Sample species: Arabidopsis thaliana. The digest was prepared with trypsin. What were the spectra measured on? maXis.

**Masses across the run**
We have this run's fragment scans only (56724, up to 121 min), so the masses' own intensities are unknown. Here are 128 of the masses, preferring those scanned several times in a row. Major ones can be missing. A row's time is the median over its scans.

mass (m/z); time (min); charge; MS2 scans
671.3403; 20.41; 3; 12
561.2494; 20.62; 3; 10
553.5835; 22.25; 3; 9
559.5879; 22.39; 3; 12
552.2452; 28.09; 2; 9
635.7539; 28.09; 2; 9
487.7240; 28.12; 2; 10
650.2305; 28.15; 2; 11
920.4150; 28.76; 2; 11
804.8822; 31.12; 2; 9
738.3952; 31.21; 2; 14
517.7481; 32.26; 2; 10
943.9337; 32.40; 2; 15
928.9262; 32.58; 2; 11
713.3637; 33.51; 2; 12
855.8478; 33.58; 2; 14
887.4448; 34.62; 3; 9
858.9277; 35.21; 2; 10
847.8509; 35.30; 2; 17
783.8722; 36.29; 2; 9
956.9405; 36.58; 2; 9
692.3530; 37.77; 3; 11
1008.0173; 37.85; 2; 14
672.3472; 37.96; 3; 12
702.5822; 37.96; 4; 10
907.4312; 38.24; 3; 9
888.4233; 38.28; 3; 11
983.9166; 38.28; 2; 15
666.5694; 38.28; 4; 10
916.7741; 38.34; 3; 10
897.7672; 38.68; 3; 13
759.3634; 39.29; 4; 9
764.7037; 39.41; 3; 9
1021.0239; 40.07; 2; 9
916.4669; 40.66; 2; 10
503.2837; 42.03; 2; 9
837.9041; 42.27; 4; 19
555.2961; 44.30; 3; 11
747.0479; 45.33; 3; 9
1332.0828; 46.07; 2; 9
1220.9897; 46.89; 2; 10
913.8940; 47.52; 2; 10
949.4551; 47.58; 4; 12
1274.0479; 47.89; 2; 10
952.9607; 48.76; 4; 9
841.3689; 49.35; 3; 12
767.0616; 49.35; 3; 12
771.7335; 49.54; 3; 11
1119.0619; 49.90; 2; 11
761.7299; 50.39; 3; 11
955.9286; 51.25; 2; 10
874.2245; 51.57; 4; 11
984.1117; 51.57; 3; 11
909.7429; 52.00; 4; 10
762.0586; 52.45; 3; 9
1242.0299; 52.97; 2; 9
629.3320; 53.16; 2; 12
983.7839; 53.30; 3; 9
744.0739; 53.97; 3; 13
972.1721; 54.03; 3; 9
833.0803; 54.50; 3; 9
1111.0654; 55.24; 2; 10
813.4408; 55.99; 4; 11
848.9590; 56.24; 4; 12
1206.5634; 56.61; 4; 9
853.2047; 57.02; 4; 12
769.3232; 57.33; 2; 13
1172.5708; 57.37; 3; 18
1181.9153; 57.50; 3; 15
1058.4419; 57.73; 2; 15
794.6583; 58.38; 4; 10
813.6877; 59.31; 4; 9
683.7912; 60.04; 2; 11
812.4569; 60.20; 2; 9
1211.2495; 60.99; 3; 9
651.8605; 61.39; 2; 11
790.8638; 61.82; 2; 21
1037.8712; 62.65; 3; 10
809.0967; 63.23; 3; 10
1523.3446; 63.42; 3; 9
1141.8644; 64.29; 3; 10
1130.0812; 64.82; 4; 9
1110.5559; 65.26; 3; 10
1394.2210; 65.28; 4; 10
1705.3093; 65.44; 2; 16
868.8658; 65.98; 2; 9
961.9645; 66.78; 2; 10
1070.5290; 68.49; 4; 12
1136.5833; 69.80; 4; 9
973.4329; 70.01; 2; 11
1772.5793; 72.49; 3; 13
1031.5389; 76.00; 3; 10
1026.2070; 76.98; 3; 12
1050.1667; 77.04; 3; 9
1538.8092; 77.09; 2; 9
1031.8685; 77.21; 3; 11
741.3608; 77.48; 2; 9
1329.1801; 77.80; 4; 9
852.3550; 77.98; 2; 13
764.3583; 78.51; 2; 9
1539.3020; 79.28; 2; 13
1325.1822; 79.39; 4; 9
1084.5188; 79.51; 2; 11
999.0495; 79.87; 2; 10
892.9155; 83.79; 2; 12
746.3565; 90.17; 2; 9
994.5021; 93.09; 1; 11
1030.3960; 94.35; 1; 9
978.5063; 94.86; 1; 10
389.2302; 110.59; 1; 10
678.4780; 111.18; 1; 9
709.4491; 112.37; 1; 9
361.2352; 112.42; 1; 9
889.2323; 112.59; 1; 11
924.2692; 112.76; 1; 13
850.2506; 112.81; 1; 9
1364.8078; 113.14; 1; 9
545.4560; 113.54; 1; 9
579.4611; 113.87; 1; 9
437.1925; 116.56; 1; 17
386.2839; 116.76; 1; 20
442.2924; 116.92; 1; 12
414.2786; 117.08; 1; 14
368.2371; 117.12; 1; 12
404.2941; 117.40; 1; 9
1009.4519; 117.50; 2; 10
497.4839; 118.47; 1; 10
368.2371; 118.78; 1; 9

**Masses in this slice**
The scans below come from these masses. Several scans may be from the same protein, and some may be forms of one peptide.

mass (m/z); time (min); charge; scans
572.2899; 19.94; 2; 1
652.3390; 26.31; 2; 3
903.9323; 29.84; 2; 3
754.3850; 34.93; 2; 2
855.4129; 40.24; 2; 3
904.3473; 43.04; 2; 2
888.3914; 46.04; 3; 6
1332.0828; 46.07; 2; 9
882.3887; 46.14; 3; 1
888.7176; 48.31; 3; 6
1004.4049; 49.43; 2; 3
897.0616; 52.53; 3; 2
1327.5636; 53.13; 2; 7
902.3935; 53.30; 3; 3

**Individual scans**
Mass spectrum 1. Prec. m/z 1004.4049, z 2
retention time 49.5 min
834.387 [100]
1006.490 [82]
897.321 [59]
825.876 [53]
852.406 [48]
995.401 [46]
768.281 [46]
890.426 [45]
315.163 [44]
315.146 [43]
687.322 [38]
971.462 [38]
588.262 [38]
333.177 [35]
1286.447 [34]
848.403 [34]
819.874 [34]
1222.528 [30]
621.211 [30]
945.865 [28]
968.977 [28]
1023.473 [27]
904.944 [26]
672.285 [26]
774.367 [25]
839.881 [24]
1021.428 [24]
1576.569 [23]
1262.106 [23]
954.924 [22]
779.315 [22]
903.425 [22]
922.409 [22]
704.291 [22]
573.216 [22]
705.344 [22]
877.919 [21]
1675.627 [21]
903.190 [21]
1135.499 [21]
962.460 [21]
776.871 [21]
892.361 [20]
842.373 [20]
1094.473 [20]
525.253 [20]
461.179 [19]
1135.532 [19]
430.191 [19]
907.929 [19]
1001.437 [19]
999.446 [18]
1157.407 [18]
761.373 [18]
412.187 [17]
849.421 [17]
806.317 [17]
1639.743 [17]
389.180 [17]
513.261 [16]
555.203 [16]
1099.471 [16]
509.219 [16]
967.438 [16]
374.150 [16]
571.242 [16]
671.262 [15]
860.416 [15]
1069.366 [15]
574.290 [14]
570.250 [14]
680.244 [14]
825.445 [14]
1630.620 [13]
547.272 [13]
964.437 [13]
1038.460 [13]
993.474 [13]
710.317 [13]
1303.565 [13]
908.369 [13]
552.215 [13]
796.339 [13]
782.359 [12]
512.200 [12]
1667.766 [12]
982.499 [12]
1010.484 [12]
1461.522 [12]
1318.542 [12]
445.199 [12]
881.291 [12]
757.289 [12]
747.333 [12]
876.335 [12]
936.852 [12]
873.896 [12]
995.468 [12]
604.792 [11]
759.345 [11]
Matches:
1. VC[+57.0215]NSC[+57.0215]FEGDSFGTDVNTV, secure, 99%
From: Kinetochore-associated protein KNL-2 homolog (KNL2, F4KCE9)
Identified fragments:
315.16  y(3)-H2O
333.18  y(3)
374.15  b(3)
430.19  int TDVN
461.18  b(4)
547.27  y(5)
621.21  b(5)
687.32  y(7)-H2O
705.34  y(7)
768.28  b(6)
834.39  y(8)-H2O
852.41  y(8)
897.32  b(7)
922.41  y(9)-NH3
995.40  precursor-H2O 2+
1069.37  b(9)
1094.47  y(11)-NH3
1222.53  y(12)-H2O
1286.45  b(11)-NH3
1461.52  b(13)
1576.57  b(14)
1675.63  b(15)

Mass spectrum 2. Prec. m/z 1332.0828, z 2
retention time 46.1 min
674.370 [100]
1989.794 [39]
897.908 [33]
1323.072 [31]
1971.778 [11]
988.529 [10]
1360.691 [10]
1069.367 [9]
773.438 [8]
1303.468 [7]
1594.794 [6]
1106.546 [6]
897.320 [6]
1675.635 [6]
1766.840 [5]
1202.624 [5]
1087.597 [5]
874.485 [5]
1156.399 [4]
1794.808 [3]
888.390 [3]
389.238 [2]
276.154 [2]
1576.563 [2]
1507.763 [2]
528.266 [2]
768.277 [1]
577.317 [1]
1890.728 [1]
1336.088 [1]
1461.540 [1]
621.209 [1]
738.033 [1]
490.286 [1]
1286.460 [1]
Against scan 1, the neutral mass is about 655.36 Da heavier. Shared peaks include scan 1's b(5), b(6), b(7), b(9), b(13), b(14) and b(15). Moved by the same mass: scan 1's y(3) to 988.53 (y(9) here), y(5) to 1202.62 (y(11) here), y(7) to 1360.69 (y(13) here), y(8) to 1507.76 (y(14) here).
Matches:
1. VC[+57.0215]NSC[+57.0215]FEGDSFGTDVNTVPSTIEK, secure, 99%
From: Kinetochore-associated protein KNL-2 homolog (KNL2, F4KCE9)
Identified fragments:
276.15  y(2)
389.24  y(3)
490.29  y(4)
528.27  int PSTIE
577.32  y(5)
621.21  b(5)
674.37  y(6)
768.28  b(6)
773.44  y(7)
874.49  y(8)
897.32  b(7)
988.53  y(9)
1069.37  b(9)
1087.60  y(10)
1156.40  b(10)
1202.62  y(11)
1303.47  b(11)
1323.07  precursor-H2O 2+
1360.69  y(13)
1461.54  b(13)
1507.76  y(14)
1576.56  b(14)
1594.79  y(15)
1675.64  b(15)
1766.84  y(17)
1890.73  b(17)
1971.78  b(18)-H2O
1989.79  b(18)

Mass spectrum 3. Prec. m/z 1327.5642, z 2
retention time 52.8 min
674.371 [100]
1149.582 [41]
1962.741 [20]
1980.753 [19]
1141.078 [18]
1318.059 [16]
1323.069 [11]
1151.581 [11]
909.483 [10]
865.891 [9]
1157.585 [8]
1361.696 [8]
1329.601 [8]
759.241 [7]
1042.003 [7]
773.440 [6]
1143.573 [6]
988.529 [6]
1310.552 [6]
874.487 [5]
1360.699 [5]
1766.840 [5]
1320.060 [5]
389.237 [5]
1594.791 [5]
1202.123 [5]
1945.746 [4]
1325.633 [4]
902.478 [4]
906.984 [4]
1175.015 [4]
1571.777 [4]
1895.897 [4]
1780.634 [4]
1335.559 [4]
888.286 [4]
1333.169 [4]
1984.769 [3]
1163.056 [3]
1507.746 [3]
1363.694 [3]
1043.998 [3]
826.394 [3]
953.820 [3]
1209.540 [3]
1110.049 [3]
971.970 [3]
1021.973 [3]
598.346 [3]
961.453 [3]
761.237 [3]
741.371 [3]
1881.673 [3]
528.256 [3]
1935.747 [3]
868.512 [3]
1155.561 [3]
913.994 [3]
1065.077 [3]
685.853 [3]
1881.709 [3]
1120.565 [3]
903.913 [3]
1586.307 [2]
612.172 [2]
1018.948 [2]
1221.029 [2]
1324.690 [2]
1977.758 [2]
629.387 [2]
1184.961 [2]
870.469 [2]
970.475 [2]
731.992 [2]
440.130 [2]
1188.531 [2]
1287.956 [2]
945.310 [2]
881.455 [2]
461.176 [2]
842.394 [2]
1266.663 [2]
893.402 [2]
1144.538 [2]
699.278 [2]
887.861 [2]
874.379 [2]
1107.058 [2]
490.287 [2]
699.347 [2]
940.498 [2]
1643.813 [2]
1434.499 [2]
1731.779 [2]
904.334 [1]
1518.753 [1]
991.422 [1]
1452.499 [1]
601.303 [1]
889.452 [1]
Relative to scan 2, the neutral mass is about 9.04 Da lighter. Recurring here: that scan's y(6), y(7), y(8), y(9), y(13), y(14), y(15) and y(17). Shifted by that mass: that scan's b(5) to 612.17, b(6) to 759.24, b(7) to 888.29, b(13) to 1452.50, b(17) to 1881.67.
Matches:
1. VC[+57.0215]NSC[+47.9847]FEGDSFGTDVNTVPSTIEK, probable, 90%
From: Kinetochore-associated protein KNL-2 homolog (KNL2, F4KCE9)
Identified fragments:
389.24  y(3)
461.18  b(4)
490.29  y(4)
612.17  b(5)
674.37  y(6)
759.24  b(6)
773.44  y(7)
874.49  y(8)
888.29  b(7)
945.31  b(8)
988.53  y(9)
1021.97  y(19) 2+
1360.70  y(13)
1361.70  y(13) iso1
1434.50  b(13)-H2O
1452.50  b(13)
1507.75  y(14)
1594.79  y(15)
1766.84  y(17)
1780.63  b(16)
1881.67  b(17)
1895.90  y(18)
1962.74  b(18)-H2O
1980.75  b(18)

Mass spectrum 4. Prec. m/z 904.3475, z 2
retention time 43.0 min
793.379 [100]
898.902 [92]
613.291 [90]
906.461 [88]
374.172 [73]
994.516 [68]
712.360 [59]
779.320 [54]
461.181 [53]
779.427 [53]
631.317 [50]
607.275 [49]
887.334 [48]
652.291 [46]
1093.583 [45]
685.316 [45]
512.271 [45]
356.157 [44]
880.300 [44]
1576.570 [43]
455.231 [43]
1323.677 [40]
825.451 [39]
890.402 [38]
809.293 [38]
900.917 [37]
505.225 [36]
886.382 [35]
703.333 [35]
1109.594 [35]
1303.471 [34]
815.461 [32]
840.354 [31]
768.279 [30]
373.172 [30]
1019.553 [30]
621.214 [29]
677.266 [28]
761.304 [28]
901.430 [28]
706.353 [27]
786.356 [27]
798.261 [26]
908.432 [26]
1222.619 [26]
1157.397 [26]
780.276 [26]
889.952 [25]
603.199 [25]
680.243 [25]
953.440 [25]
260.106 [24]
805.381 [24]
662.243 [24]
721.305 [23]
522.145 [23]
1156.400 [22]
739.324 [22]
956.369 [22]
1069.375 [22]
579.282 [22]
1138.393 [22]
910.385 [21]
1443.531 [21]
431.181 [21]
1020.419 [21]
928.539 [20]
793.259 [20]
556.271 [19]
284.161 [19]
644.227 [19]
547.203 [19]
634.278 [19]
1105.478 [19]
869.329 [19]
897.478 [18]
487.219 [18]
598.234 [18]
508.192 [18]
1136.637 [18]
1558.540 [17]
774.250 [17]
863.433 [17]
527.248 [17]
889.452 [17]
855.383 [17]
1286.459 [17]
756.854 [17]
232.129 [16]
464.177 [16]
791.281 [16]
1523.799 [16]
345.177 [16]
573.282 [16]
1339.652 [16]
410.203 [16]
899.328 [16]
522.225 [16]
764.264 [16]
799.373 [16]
Against scan 1, this peptide measures about 200.11 Da lighter. The peaks in common include scan 1's b(4), b(5), b(6), b(9) and b(14). Moved by the same mass: scan 1's y(7) to 505.23 (y(5) here), y(8) to 652.29 (y(6) here).
Matches:
1. VC[+57.0215]NSC[+57.0215]FEGDSFGTDVN, secure, 99%
From: Kinetochore-associated protein KNL-2 homolog (KNL2, F4KCE9)
Identified fragments:
232.13  y(2)
260.11  b(2)
431.18  y(4)-NH3
461.18  b(4)
487.22  y(5)-H2O
505.23  y(5)
603.20  b(5)-H2O
621.21  b(5)
634.28  y(6)-H2O
652.29  y(6)
739.32  y(7)
768.28  b(6)
880.30  b(7)-NH3
1069.38  b(9)
1138.39  b(10)-H2O
1156.40  b(10)
1157.40  b(10) iso1
1303.47  b(11)
1443.53  b(13)-H2O
1558.54  b(14)-H2O
1576.57  b(14)

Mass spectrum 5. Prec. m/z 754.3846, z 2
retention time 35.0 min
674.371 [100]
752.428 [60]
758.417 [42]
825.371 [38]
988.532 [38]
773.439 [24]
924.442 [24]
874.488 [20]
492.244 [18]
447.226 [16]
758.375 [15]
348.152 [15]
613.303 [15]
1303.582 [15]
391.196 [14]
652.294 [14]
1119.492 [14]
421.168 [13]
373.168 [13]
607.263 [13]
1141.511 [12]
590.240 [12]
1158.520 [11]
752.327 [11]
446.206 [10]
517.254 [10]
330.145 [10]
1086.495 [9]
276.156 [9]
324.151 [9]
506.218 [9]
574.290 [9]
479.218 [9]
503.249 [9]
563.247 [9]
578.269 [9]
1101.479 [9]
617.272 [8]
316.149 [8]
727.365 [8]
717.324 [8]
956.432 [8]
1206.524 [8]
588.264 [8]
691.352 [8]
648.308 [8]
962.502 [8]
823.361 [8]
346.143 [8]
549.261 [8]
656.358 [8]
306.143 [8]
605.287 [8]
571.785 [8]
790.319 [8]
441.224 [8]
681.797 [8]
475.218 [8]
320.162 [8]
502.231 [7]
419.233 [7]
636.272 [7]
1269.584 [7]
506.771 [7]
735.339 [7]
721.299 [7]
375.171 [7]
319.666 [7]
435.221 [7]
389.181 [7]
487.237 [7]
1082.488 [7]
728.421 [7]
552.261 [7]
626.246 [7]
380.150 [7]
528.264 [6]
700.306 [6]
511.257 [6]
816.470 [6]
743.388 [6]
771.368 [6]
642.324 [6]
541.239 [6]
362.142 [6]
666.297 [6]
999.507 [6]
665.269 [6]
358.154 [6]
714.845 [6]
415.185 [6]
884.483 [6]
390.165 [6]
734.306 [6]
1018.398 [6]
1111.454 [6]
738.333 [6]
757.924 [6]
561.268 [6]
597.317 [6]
Against scan 2, this peptide measures about 1155.40 Da lighter. The peaks in common include that scan's y(2), y(6), y(7), y(8) and y(9). Moved by the same mass: that scan's b(13) to 306.14 (b(3) here), b(14) to 421.17 (b(4) here), b(17) to 735.34 (b(7) here).
Matches:
1. FGTDVNTVPSTIEK, secure, 99%
From: Kinetochore-associated protein KNL-2 homolog (KNL2, F4KCE9)
Identified fragments:
276.16  y(2)
306.14  b(3)
316.15  int TDV
421.17  b(4)
502.23  b(5)-H2O
528.26  int PSTIE
656.36  y(6)-H2O
674.37  y(6)
717.32  b(7)-H2O
735.34  b(7)
773.44  y(7)
874.49  y(8)
988.53  y(9)

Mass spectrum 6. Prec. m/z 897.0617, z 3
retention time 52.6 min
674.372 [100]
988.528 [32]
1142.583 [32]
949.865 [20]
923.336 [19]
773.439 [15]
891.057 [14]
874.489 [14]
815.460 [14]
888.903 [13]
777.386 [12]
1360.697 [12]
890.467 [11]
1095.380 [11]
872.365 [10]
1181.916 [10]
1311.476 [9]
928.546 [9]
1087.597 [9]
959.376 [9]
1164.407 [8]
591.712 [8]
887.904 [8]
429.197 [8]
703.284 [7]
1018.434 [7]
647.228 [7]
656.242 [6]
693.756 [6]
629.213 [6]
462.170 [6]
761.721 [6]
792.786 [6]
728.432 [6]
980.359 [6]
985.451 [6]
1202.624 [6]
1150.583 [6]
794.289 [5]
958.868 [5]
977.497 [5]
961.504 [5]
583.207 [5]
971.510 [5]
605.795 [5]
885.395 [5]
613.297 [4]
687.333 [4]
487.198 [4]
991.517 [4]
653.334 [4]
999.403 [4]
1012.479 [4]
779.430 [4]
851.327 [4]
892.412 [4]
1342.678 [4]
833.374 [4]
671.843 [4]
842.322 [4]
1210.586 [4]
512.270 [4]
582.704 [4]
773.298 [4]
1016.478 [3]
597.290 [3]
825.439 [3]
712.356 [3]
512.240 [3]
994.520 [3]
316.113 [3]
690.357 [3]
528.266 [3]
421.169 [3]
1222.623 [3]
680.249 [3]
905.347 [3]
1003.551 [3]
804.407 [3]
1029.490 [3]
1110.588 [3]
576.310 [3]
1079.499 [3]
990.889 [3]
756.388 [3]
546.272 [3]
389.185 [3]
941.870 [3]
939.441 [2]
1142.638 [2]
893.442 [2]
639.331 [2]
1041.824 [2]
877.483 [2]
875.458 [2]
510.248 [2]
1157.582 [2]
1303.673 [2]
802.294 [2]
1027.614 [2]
Compared with scan 2, this peptide measures about 26.01 Da heavier. Shared peaks include that scan's y(6), y(7), y(8), y(9), y(10), y(11) and y(13). Moved by the same mass: that scan's b(5) to 647.23, b(6) to 794.29, b(7) to 923.34, b(9) to 1095.38.
Matches:
1. [+26.0157]-VC[+57.0215]NSC[+57.0215]FEGDSFGTDVNTVPSTIEK, probable, 85%
From: Kinetochore-associated protein KNL-2 homolog (KNL2, F4KCE9)
Identified fragments:
421.17  int FGTD
487.20  b(4)
528.27  int PSTIE
629.21  b(5)-H2O
647.23  b(5)
671.84  y(13)-H2O 2+
674.37  y(6)
773.44  y(7)
794.29  b(6)
874.49  y(8)
891.06  precursor-H2O 3+
923.34  b(7)
939.44  y(18)-H2O 2+
971.51  y(9)-NH3
980.36  b(8)
988.53  y(9)
1087.60  y(10)
1095.38  b(9)
1164.41  b(10)-H2O
1202.62  y(11)
1303.67  y(12)
1311.48  b(11)-H2O
1342.68  y(13)-H2O
1360.70  y(13)

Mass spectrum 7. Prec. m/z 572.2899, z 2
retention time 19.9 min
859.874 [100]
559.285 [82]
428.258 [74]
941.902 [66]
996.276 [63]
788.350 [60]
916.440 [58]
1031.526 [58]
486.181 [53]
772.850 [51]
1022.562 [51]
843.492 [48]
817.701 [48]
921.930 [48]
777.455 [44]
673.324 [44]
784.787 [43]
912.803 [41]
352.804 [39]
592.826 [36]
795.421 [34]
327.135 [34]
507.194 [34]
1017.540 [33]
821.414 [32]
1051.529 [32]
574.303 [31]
Matches:
1. NLKDNPAESR, probable, 90%
From: Kinetochore-associated protein KNL-2 homolog (KNL2, F4KCE9)
Identified fragments:
559.29  y(5)
673.32  y(6)
788.35  y(7)
916.44  y(8)

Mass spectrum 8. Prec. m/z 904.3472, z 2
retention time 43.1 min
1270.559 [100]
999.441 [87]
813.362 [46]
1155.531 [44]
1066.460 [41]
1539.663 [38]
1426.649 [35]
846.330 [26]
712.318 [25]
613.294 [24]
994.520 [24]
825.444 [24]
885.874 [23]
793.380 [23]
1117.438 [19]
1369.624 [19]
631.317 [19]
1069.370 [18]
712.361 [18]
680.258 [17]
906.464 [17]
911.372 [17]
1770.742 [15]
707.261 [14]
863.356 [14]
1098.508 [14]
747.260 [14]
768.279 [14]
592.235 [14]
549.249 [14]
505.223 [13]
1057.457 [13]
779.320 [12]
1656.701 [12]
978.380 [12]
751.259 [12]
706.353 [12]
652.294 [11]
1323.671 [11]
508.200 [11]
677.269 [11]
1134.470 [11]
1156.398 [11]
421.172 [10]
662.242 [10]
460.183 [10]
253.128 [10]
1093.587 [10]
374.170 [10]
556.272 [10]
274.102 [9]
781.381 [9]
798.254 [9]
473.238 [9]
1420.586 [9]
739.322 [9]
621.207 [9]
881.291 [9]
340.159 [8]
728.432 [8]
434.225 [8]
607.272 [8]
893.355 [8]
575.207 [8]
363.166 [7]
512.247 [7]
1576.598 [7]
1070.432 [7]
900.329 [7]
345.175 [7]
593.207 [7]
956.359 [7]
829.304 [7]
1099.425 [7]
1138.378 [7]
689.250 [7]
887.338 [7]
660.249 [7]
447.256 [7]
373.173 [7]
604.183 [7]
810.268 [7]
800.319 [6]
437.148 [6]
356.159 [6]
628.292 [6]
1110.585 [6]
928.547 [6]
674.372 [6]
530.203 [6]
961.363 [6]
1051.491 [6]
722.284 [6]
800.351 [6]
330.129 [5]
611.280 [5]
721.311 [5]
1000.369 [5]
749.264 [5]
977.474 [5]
The same precursor as scan 4 and at about the same time. The peaks in common include that scan's b(5), b(6), b(9), b(10), y(5), y(6) and y(7).
Matches:
1. VC[+57.0215]NSC[+57.0215]FEGDSFGTDVN, probable, 90%
From: Kinetochore-associated protein KNL-2 homolog (KNL2, F4KCE9)
Identified fragments:
330.13  y(3)-NH3
505.22  y(5)
604.18  b(5)-NH3
621.21  b(5)
652.29  y(6)
721.31  y(7)-H2O
739.32  y(7)
751.26  b(6)-NH3
768.28  b(6)
893.36  y(9)-H2O
911.37  y(9)
1069.37  b(9)
1138.38  b(10)-H2O
1156.40  b(10)

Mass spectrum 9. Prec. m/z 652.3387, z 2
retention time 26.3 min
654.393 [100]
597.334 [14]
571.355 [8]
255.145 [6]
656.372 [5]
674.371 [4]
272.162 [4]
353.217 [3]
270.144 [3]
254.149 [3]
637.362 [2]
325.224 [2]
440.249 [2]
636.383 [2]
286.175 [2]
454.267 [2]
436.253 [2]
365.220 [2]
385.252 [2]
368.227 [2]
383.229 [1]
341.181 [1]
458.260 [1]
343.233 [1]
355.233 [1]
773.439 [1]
Matches:
1. TDVNTVPSTIEK, uncertain, 60%
From: Kinetochore-associated protein KNL-2 homolog (KNL2, F4KCE9), if the peptide is right
Identified fragments:
656.37  y(6)-H2O
674.37  y(6)
773.44  y(7)

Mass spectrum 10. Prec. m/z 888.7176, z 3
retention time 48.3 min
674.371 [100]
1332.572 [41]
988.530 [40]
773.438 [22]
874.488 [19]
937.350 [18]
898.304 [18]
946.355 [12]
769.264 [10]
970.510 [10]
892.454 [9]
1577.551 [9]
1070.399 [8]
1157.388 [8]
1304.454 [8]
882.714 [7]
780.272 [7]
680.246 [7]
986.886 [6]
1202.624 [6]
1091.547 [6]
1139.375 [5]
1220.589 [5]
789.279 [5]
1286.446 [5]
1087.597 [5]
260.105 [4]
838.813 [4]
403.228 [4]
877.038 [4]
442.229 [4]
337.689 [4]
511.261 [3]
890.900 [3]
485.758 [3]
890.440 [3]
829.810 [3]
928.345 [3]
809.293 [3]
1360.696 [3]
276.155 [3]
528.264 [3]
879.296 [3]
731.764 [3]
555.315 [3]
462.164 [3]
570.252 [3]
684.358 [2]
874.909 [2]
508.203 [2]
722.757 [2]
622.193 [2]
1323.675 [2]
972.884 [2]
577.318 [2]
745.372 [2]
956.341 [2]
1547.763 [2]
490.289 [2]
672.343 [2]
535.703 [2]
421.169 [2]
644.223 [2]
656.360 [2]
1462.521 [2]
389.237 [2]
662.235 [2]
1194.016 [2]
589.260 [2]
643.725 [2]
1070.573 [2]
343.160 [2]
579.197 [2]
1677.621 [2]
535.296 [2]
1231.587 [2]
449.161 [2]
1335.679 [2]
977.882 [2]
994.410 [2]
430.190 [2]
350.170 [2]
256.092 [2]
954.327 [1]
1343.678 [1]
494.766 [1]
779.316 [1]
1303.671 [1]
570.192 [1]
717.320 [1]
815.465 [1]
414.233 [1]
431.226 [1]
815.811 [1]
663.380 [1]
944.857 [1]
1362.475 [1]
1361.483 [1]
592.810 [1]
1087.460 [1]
Relative to scan 2, this peptide measures about 0.98 Da heavier. Shared peaks include that scan's y(5), y(6), y(7), y(8), y(9), y(10), y(11) and y(13). Moved by the same mass: that scan's b(5) to 622.19, b(6) to 769.26, b(7) to 898.30, b(10) to 1157.39, b(11) to 1304.45.
Matches:
1. VC[+57.0215]N[+0.9840]SC[+57.0215]FEGDSFGTDVNTVPSTIEK, secure, 98%
From: Kinetochore-associated protein KNL-2 homolog (KNL2, F4KCE9)
Identified fragments:
260.11  b(2)
276.16  y(2)
337.69  y(6) 2+
389.24  y(3)
414.23  int VNTV
421.17  int FGTD
430.19  int TDVN
462.16  b(4)
485.76  y(9)-H2O 2+
490.29  y(4)
494.77  y(9) 2+
528.26  int PSTIE
535.30  y(10)-H2O 2+
577.32  y(5)
592.81  y(11)-H2O 2+
622.19  b(5)
656.36  y(6)-H2O
672.34  y(13)-NH3 2+
674.37  y(6)
745.37  y(14)-H2O 2+
769.26  b(6)
773.44  y(7)
874.49  y(8)
882.71  precursor-H2O 3+
898.30  b(7)
970.51  y(9)-H2O
988.53  y(9)
1070.57  y(10)-NH3
1087.60  y(10)
1139.38  b(10)-H2O
1157.39  b(10)
1194.02  y(22)-H2O 2+
1202.62  y(11)
1286.45  b(11)-H2O
1303.67  y(12)
1304.45  b(11)
1332.57  precursor 2+
1343.68  y(13)-NH3
1360.70  y(13)
1361.48  b(12)
1362.48  b(12) iso1
1462.52  b(13)
1577.55  b(14)

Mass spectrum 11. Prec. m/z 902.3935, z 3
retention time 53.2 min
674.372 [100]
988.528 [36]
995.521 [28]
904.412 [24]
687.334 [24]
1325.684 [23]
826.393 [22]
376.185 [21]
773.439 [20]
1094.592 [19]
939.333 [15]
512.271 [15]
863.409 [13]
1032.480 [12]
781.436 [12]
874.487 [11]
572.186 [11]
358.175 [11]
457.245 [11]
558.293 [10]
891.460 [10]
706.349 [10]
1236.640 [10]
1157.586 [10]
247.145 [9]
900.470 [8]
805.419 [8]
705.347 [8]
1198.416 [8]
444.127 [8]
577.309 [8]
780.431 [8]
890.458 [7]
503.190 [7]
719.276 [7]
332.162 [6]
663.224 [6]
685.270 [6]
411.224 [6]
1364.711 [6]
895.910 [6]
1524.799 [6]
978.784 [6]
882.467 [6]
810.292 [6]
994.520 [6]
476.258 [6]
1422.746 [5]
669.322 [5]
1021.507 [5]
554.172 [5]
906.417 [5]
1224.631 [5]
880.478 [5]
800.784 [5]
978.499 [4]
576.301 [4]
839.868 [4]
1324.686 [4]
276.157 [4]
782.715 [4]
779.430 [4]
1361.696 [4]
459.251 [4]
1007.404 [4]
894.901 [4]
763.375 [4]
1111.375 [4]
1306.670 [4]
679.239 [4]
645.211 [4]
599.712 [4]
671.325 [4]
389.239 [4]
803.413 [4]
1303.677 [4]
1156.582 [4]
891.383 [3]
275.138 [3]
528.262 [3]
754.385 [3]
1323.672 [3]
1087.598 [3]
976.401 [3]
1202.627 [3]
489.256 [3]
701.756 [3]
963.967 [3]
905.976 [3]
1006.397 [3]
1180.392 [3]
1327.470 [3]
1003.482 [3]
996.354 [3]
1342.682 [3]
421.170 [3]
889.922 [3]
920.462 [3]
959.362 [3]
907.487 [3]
Compared with scan 2, the neutral mass is about 42.01 Da heavier. Recurring here: scan 2's y(2), y(3), y(6), y(7), y(8), y(9), y(10) and y(11). Moved by the same mass: that scan's b(5) to 663.22, b(6) to 810.29, b(7) to 939.33, b(9) to 1111.38, b(10) to 1198.42.
Matches:
1. [+42.0106]-VC[+57.0215]NSC[+57.0215]FEGDSFGTDVNTVPSTIEK, probable, 85%
From: Kinetochore-associated protein KNL-2 homolog (KNL2, F4KCE9)
Identified fragments:
276.16  y(2)
389.24  y(3)
421.17  int FGTD
503.19  b(4)
528.26  int PSTIE
645.21  b(5)-H2O
663.22  b(5)
674.37  y(6)
754.39  y(14) 2+
773.44  y(7)
810.29  b(6)
874.49  y(8)
939.33  b(7)
988.53  y(9)
996.35  b(8)
1087.60  y(10)
1111.38  b(9)
1180.39  b(10)-H2O
1198.42  b(10)
1202.63  y(11)
1303.68  y(12)
1327.47  b(11)-H2O
1342.68  y(13)-H2O

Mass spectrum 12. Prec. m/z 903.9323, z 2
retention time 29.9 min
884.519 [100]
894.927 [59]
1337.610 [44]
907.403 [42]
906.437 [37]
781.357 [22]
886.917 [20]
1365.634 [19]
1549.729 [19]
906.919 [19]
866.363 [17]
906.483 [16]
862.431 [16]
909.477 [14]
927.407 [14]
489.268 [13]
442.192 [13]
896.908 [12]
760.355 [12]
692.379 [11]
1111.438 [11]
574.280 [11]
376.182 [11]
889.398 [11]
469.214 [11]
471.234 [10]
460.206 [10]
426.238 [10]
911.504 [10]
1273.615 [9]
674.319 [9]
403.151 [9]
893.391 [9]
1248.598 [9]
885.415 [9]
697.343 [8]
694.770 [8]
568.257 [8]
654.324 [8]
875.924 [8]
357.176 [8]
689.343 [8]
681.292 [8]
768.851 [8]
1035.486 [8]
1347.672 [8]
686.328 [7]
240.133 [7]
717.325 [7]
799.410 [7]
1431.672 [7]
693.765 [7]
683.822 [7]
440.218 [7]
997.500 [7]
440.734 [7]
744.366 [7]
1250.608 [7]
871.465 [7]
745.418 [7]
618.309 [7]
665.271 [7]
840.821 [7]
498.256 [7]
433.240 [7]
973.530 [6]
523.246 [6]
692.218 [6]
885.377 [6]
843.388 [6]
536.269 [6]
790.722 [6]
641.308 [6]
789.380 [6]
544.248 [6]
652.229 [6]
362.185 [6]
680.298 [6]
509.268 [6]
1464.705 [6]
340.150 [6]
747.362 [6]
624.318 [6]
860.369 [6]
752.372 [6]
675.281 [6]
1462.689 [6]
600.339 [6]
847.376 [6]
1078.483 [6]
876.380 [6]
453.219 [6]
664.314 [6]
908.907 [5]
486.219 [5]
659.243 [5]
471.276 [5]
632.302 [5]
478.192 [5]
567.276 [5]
Matches:
1. EKSN[+0.9840]VTETDIAEINDK, probable, 95%
From: Kinetochore-associated protein KNL-2 homolog (KNL2, F4KCE9)
Identified fragments:
240.13  b(2)-H2O
376.18  y(3)
442.19  b(4)-H2O
460.21  b(4)
489.27  y(4)
574.28  y(10) 2+
618.31  y(5)
689.34  y(6)
894.93  precursor-H2O 2+
1248.60  y(11)
1347.67  y(12)
1431.67  b(13)
1462.69  y(13)
1549.73  y(14)

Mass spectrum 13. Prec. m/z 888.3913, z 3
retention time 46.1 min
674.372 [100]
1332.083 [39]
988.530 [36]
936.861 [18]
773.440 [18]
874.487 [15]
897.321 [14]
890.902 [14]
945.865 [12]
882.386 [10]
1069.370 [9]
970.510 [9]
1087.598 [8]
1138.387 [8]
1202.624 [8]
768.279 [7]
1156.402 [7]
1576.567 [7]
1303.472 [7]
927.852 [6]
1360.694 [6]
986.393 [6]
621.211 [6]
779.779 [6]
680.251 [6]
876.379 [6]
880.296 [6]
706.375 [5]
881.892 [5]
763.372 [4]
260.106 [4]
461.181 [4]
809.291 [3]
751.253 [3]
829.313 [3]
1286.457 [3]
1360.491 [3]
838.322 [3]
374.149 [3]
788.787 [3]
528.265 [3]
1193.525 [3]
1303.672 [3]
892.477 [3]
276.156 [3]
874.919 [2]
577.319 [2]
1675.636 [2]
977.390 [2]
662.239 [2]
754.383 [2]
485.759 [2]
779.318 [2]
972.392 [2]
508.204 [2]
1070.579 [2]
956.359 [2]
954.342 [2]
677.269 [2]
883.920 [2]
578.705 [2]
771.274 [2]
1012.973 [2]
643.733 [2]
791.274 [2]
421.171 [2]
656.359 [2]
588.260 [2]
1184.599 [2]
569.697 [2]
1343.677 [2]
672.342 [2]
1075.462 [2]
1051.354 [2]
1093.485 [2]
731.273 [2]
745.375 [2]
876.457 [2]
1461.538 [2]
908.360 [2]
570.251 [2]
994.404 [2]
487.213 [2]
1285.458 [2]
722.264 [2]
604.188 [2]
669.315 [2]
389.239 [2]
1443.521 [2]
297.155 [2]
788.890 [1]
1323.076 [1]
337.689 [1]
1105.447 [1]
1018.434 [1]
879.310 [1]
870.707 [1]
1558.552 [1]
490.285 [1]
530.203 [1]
The same neutral mass as scan 2, at another charge and at about the same time. The peaks in common include scan 2's y(5), y(6), y(7), y(8), y(9), y(10), y(11) and y(13).
Matches:
1. VC[+57.0215]NSC[+57.0215]FEGDSFGTDVNTVPSTIEK, secure, 99%
From: Kinetochore-associated protein KNL-2 homolog (KNL2, F4KCE9)
Identified fragments:
260.11  b(2)
276.16  y(2)
337.69  y(6) 2+
374.15  b(3)
389.24  y(3)
421.17  int FGTD
461.18  b(4)
485.76  y(9)-H2O 2+
490.29  y(4)
528.27  int PSTIE
577.32  y(5)
604.19  b(5)-NH3
621.21  b(5)
656.36  y(6)-H2O
672.34  y(13)-NH3 2+
674.37  y(6)
745.38  y(14)-H2O 2+
751.25  b(6)-NH3
754.38  y(14) 2+
768.28  b(6)
773.44  y(7)
788.89  y(15)-H2O 2+
874.49  y(8)
874.92  y(17)-H2O 2+
879.31  b(7)-H2O
880.30  b(7)-NH3
882.39  precursor-H2O 3+
883.92  y(17) 2+
897.32  b(7)
954.34  b(8)
970.51  y(9)-H2O
988.53  y(9)
1012.97  y(19)-H2O 2+
1051.35  b(9)-H2O
1069.37  b(9)
1070.58  y(10)-NH3
1087.60  y(10)
1093.49  y(20)-NH3 2+
1138.39  b(10)-H2O
1156.40  b(10)
1193.53  y(22)-H2O 2+
1202.62  y(11)
1285.46  b(11)-H2O
1303.47  b(11)
1303.67  y(12)
1332.08  precursor 2+
1343.68  y(13)-NH3
1360.49  b(12)
1360.69  y(13)
1443.52  b(13)-H2O
1461.54  b(13)
1558.55  b(14)-H2O
1576.57  b(14)
1675.64  b(15)

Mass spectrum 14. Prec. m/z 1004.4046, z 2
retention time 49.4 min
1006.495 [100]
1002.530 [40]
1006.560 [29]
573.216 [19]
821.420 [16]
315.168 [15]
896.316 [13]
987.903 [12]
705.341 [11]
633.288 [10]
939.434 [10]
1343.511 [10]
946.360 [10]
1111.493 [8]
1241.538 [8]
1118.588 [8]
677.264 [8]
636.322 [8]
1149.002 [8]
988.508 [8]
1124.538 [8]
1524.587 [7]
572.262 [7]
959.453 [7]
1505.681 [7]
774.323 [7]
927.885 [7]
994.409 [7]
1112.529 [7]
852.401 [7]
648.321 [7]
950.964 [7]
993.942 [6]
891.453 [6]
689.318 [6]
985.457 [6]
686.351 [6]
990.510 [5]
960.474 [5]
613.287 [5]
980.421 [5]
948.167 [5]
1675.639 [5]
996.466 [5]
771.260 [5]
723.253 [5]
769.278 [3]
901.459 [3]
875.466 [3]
Against scan 8, this peptide measures about 200.11 Da heavier. Shifted by that mass: scan 8's y(5) to 705.34 (y(7) here), y(7) to 939.43 (y(9) here), y(9) to 1111.49 (y(11) here).
Matches:
1. VC[+57.0215]NSC[+57.0215]FEGDSFGTDVNTV, probable, 90%
From: Kinetochore-associated protein KNL-2 homolog (KNL2, F4KCE9)
Identified fragments:
315.17  y(3)-H2O
648.32  y(6)
705.34  y(7)
939.43  y(9)
1111.49  y(11)
1675.64  b(15)

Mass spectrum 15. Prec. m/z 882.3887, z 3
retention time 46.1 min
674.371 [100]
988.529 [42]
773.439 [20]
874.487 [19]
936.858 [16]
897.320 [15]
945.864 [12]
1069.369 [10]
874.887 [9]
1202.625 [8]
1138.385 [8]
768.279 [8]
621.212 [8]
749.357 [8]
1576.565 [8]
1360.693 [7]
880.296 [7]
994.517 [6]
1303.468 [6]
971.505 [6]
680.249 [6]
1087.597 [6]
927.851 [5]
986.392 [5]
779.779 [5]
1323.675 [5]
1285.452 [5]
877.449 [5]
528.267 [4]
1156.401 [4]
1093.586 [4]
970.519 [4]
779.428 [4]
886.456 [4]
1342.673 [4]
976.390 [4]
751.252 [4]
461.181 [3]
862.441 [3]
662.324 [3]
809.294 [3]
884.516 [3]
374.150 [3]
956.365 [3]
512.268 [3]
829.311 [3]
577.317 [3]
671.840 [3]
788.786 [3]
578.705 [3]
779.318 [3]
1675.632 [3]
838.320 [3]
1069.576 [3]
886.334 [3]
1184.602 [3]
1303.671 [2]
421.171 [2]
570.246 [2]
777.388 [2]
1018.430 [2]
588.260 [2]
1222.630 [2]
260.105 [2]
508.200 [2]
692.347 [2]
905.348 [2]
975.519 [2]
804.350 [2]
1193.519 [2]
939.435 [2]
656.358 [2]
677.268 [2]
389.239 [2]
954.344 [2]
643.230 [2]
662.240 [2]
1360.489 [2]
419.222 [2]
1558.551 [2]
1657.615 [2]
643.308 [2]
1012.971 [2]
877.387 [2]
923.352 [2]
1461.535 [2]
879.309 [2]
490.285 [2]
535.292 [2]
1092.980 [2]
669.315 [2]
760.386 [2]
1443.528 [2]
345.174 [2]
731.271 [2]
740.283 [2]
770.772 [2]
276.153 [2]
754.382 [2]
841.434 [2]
Matches:
1. VC[+57.0215]NSC[+57.0215]FEGDSFGT[-18.0106]DVNTVPSTIEK, uncertain, 40%
2. VC[+57.0215]NSC[+57.0215]FEGDS[-18.0106]FGTDVNTVPSTIEK, outside chance, 20%
3. VC[+57.0215]NSC[+57.0215]FEGDSFGTD[-18.0106]VNTVPSTIEK, outside chance, 15%
Positional isomers that this scan does not fully resolve.
From: Kinetochore-associated protein KNL-2 homolog (KNL2, F4KCE9), if the peptide is right
Identified fragments for the leading candidate:
260.11  b(2)
276.15  y(2)
374.15  b(3)
389.24  y(3)
461.18  b(4)
490.29  y(4)
528.27  int PSTIE
535.29  y(10)-H2O 2+
577.32  y(5)
621.21  b(5)
656.36  y(6)-H2O
671.84  y(13) 2+
674.37  y(6)
740.28  a(6)
751.25  b(6)-NH3
768.28  b(6)
773.44  y(7)
874.49  y(8)
879.31  b(7)-H2O
880.30  b(7)-NH3
897.32  b(7)
939.44  y(18) 2+
954.34  b(8)
970.52  y(9)-H2O
971.51  y(9)-NH3
988.53  y(9)
1012.97  y(19) 2+
1069.37  b(9)
1087.60  y(10)
1092.98  y(20) 2+
1138.39  b(10)-H2O
1156.40  b(10)
1184.60  y(11)-H2O
1193.52  y(22) 2+
1202.63  y(11)
1285.45  b(11)-H2O
1303.47  b(11)
1342.67  y(13)
1360.49  b(12)
1443.53  b(13)
1558.55  b(14)
1657.62  b(15)

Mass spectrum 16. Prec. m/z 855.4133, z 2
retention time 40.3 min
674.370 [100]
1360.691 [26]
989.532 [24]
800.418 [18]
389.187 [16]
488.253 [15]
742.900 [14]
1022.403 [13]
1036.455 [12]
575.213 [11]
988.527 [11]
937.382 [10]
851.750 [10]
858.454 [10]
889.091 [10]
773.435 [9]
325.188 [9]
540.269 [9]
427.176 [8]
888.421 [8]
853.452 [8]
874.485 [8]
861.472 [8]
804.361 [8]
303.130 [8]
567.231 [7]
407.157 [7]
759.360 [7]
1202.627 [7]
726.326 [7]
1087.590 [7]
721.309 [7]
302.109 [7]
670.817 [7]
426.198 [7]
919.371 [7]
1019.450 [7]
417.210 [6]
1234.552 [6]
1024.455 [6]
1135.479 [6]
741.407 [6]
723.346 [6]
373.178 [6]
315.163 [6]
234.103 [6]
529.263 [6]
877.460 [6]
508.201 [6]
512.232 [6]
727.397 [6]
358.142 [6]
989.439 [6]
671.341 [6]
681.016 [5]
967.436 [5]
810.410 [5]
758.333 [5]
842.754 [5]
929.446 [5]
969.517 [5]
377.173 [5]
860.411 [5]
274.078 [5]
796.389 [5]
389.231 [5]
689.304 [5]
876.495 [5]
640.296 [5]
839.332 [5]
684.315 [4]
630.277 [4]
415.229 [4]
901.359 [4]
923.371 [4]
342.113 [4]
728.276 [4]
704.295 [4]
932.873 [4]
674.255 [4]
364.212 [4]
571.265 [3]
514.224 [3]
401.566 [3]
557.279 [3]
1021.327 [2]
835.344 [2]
Against scan 5, this peptide measures about 202.06 Da heavier. The peaks in common include scan 5's y(6), y(7), y(8) and y(9). Shifted by that mass: that scan's b(3) to 508.20 (b(5) here), b(7) to 937.38 (b(9) here).
Matches:
1. DSFGTDVNTVPSTIEK, secure, 99%
From: Kinetochore-associated protein KNL-2 homolog (KNL2, F4KCE9)
Identified fragments:
315.16  int VNT
407.16  b(4)
508.20  b(5)
674.37  y(6)
704.30  b(7)-H2O
773.44  y(7)
874.49  y(8)
919.37  b(9)-H2O
937.38  b(9)
988.53  y(9)
1036.46  b(10)
1087.59  y(10)
1202.63  y(11)
1360.69  y(13)

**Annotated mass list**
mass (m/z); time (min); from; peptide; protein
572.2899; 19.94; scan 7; NLKDNPAESR; KNL2
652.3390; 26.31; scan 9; TDVNTVPSTIEK (uncertain); KNL2, if the peptide is right
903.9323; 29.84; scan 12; EKSN[+0.9840]VTETDIAEINDK; KNL2
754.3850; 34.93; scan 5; FGTDVNTVPSTIEK; KNL2
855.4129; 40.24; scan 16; DSFGTDVNTVPSTIEK; KNL2
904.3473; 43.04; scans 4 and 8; VC[+57.0215]NSC[+57.0215]FEGDSFGTDVN; KNL2
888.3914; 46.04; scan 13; VC[+57.0215]NSC[+57.0215]FEGDSFGTDVNTVPSTIEK; KNL2
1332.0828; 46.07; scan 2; VC[+57.0215]NSC[+57.0215]FEGDSFGTDVNTVPSTIEK; KNL2
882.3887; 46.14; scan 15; VC[+57.0215]NSC[+57.0215]FEGDSFGT[-18.0106]DVNTVPSTIEK (only a guess); KNL2, if the peptide is right
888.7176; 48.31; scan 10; VC[+57.0215]N[+0.9840]SC[+57.0215]FEGDSFGTDVNTVPSTIEK; KNL2
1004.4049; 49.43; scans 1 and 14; VC[+57.0215]NSC[+57.0215]FEGDSFGTDVNTV; KNL2
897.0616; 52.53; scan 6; [+26.0157]-VC[+57.0215]NSC[+57.0215]FEGDSFGTDVNTVPSTIEK; KNL2
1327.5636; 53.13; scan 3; VC[+57.0215]NSC[+47.9847]FEGDSFGTDVNTVPSTIEK; KNL2
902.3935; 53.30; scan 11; [+42.0106]-VC[+57.0215]NSC[+57.0215]FEGDSFGTDVNTVPSTIEK; KNL2

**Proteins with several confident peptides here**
- Scans 1, 2, 3, 4, 5, 6, 7, 8, 10, 11, 12, 13, 14 and 16: 7 peptides of Kinetochore-associated protein KNL-2 homolog (KNL2, F4KCE9). These scans cover residues 112-135 and 150-175 of its 598 residues. Scans 9 and 15 may belong here too.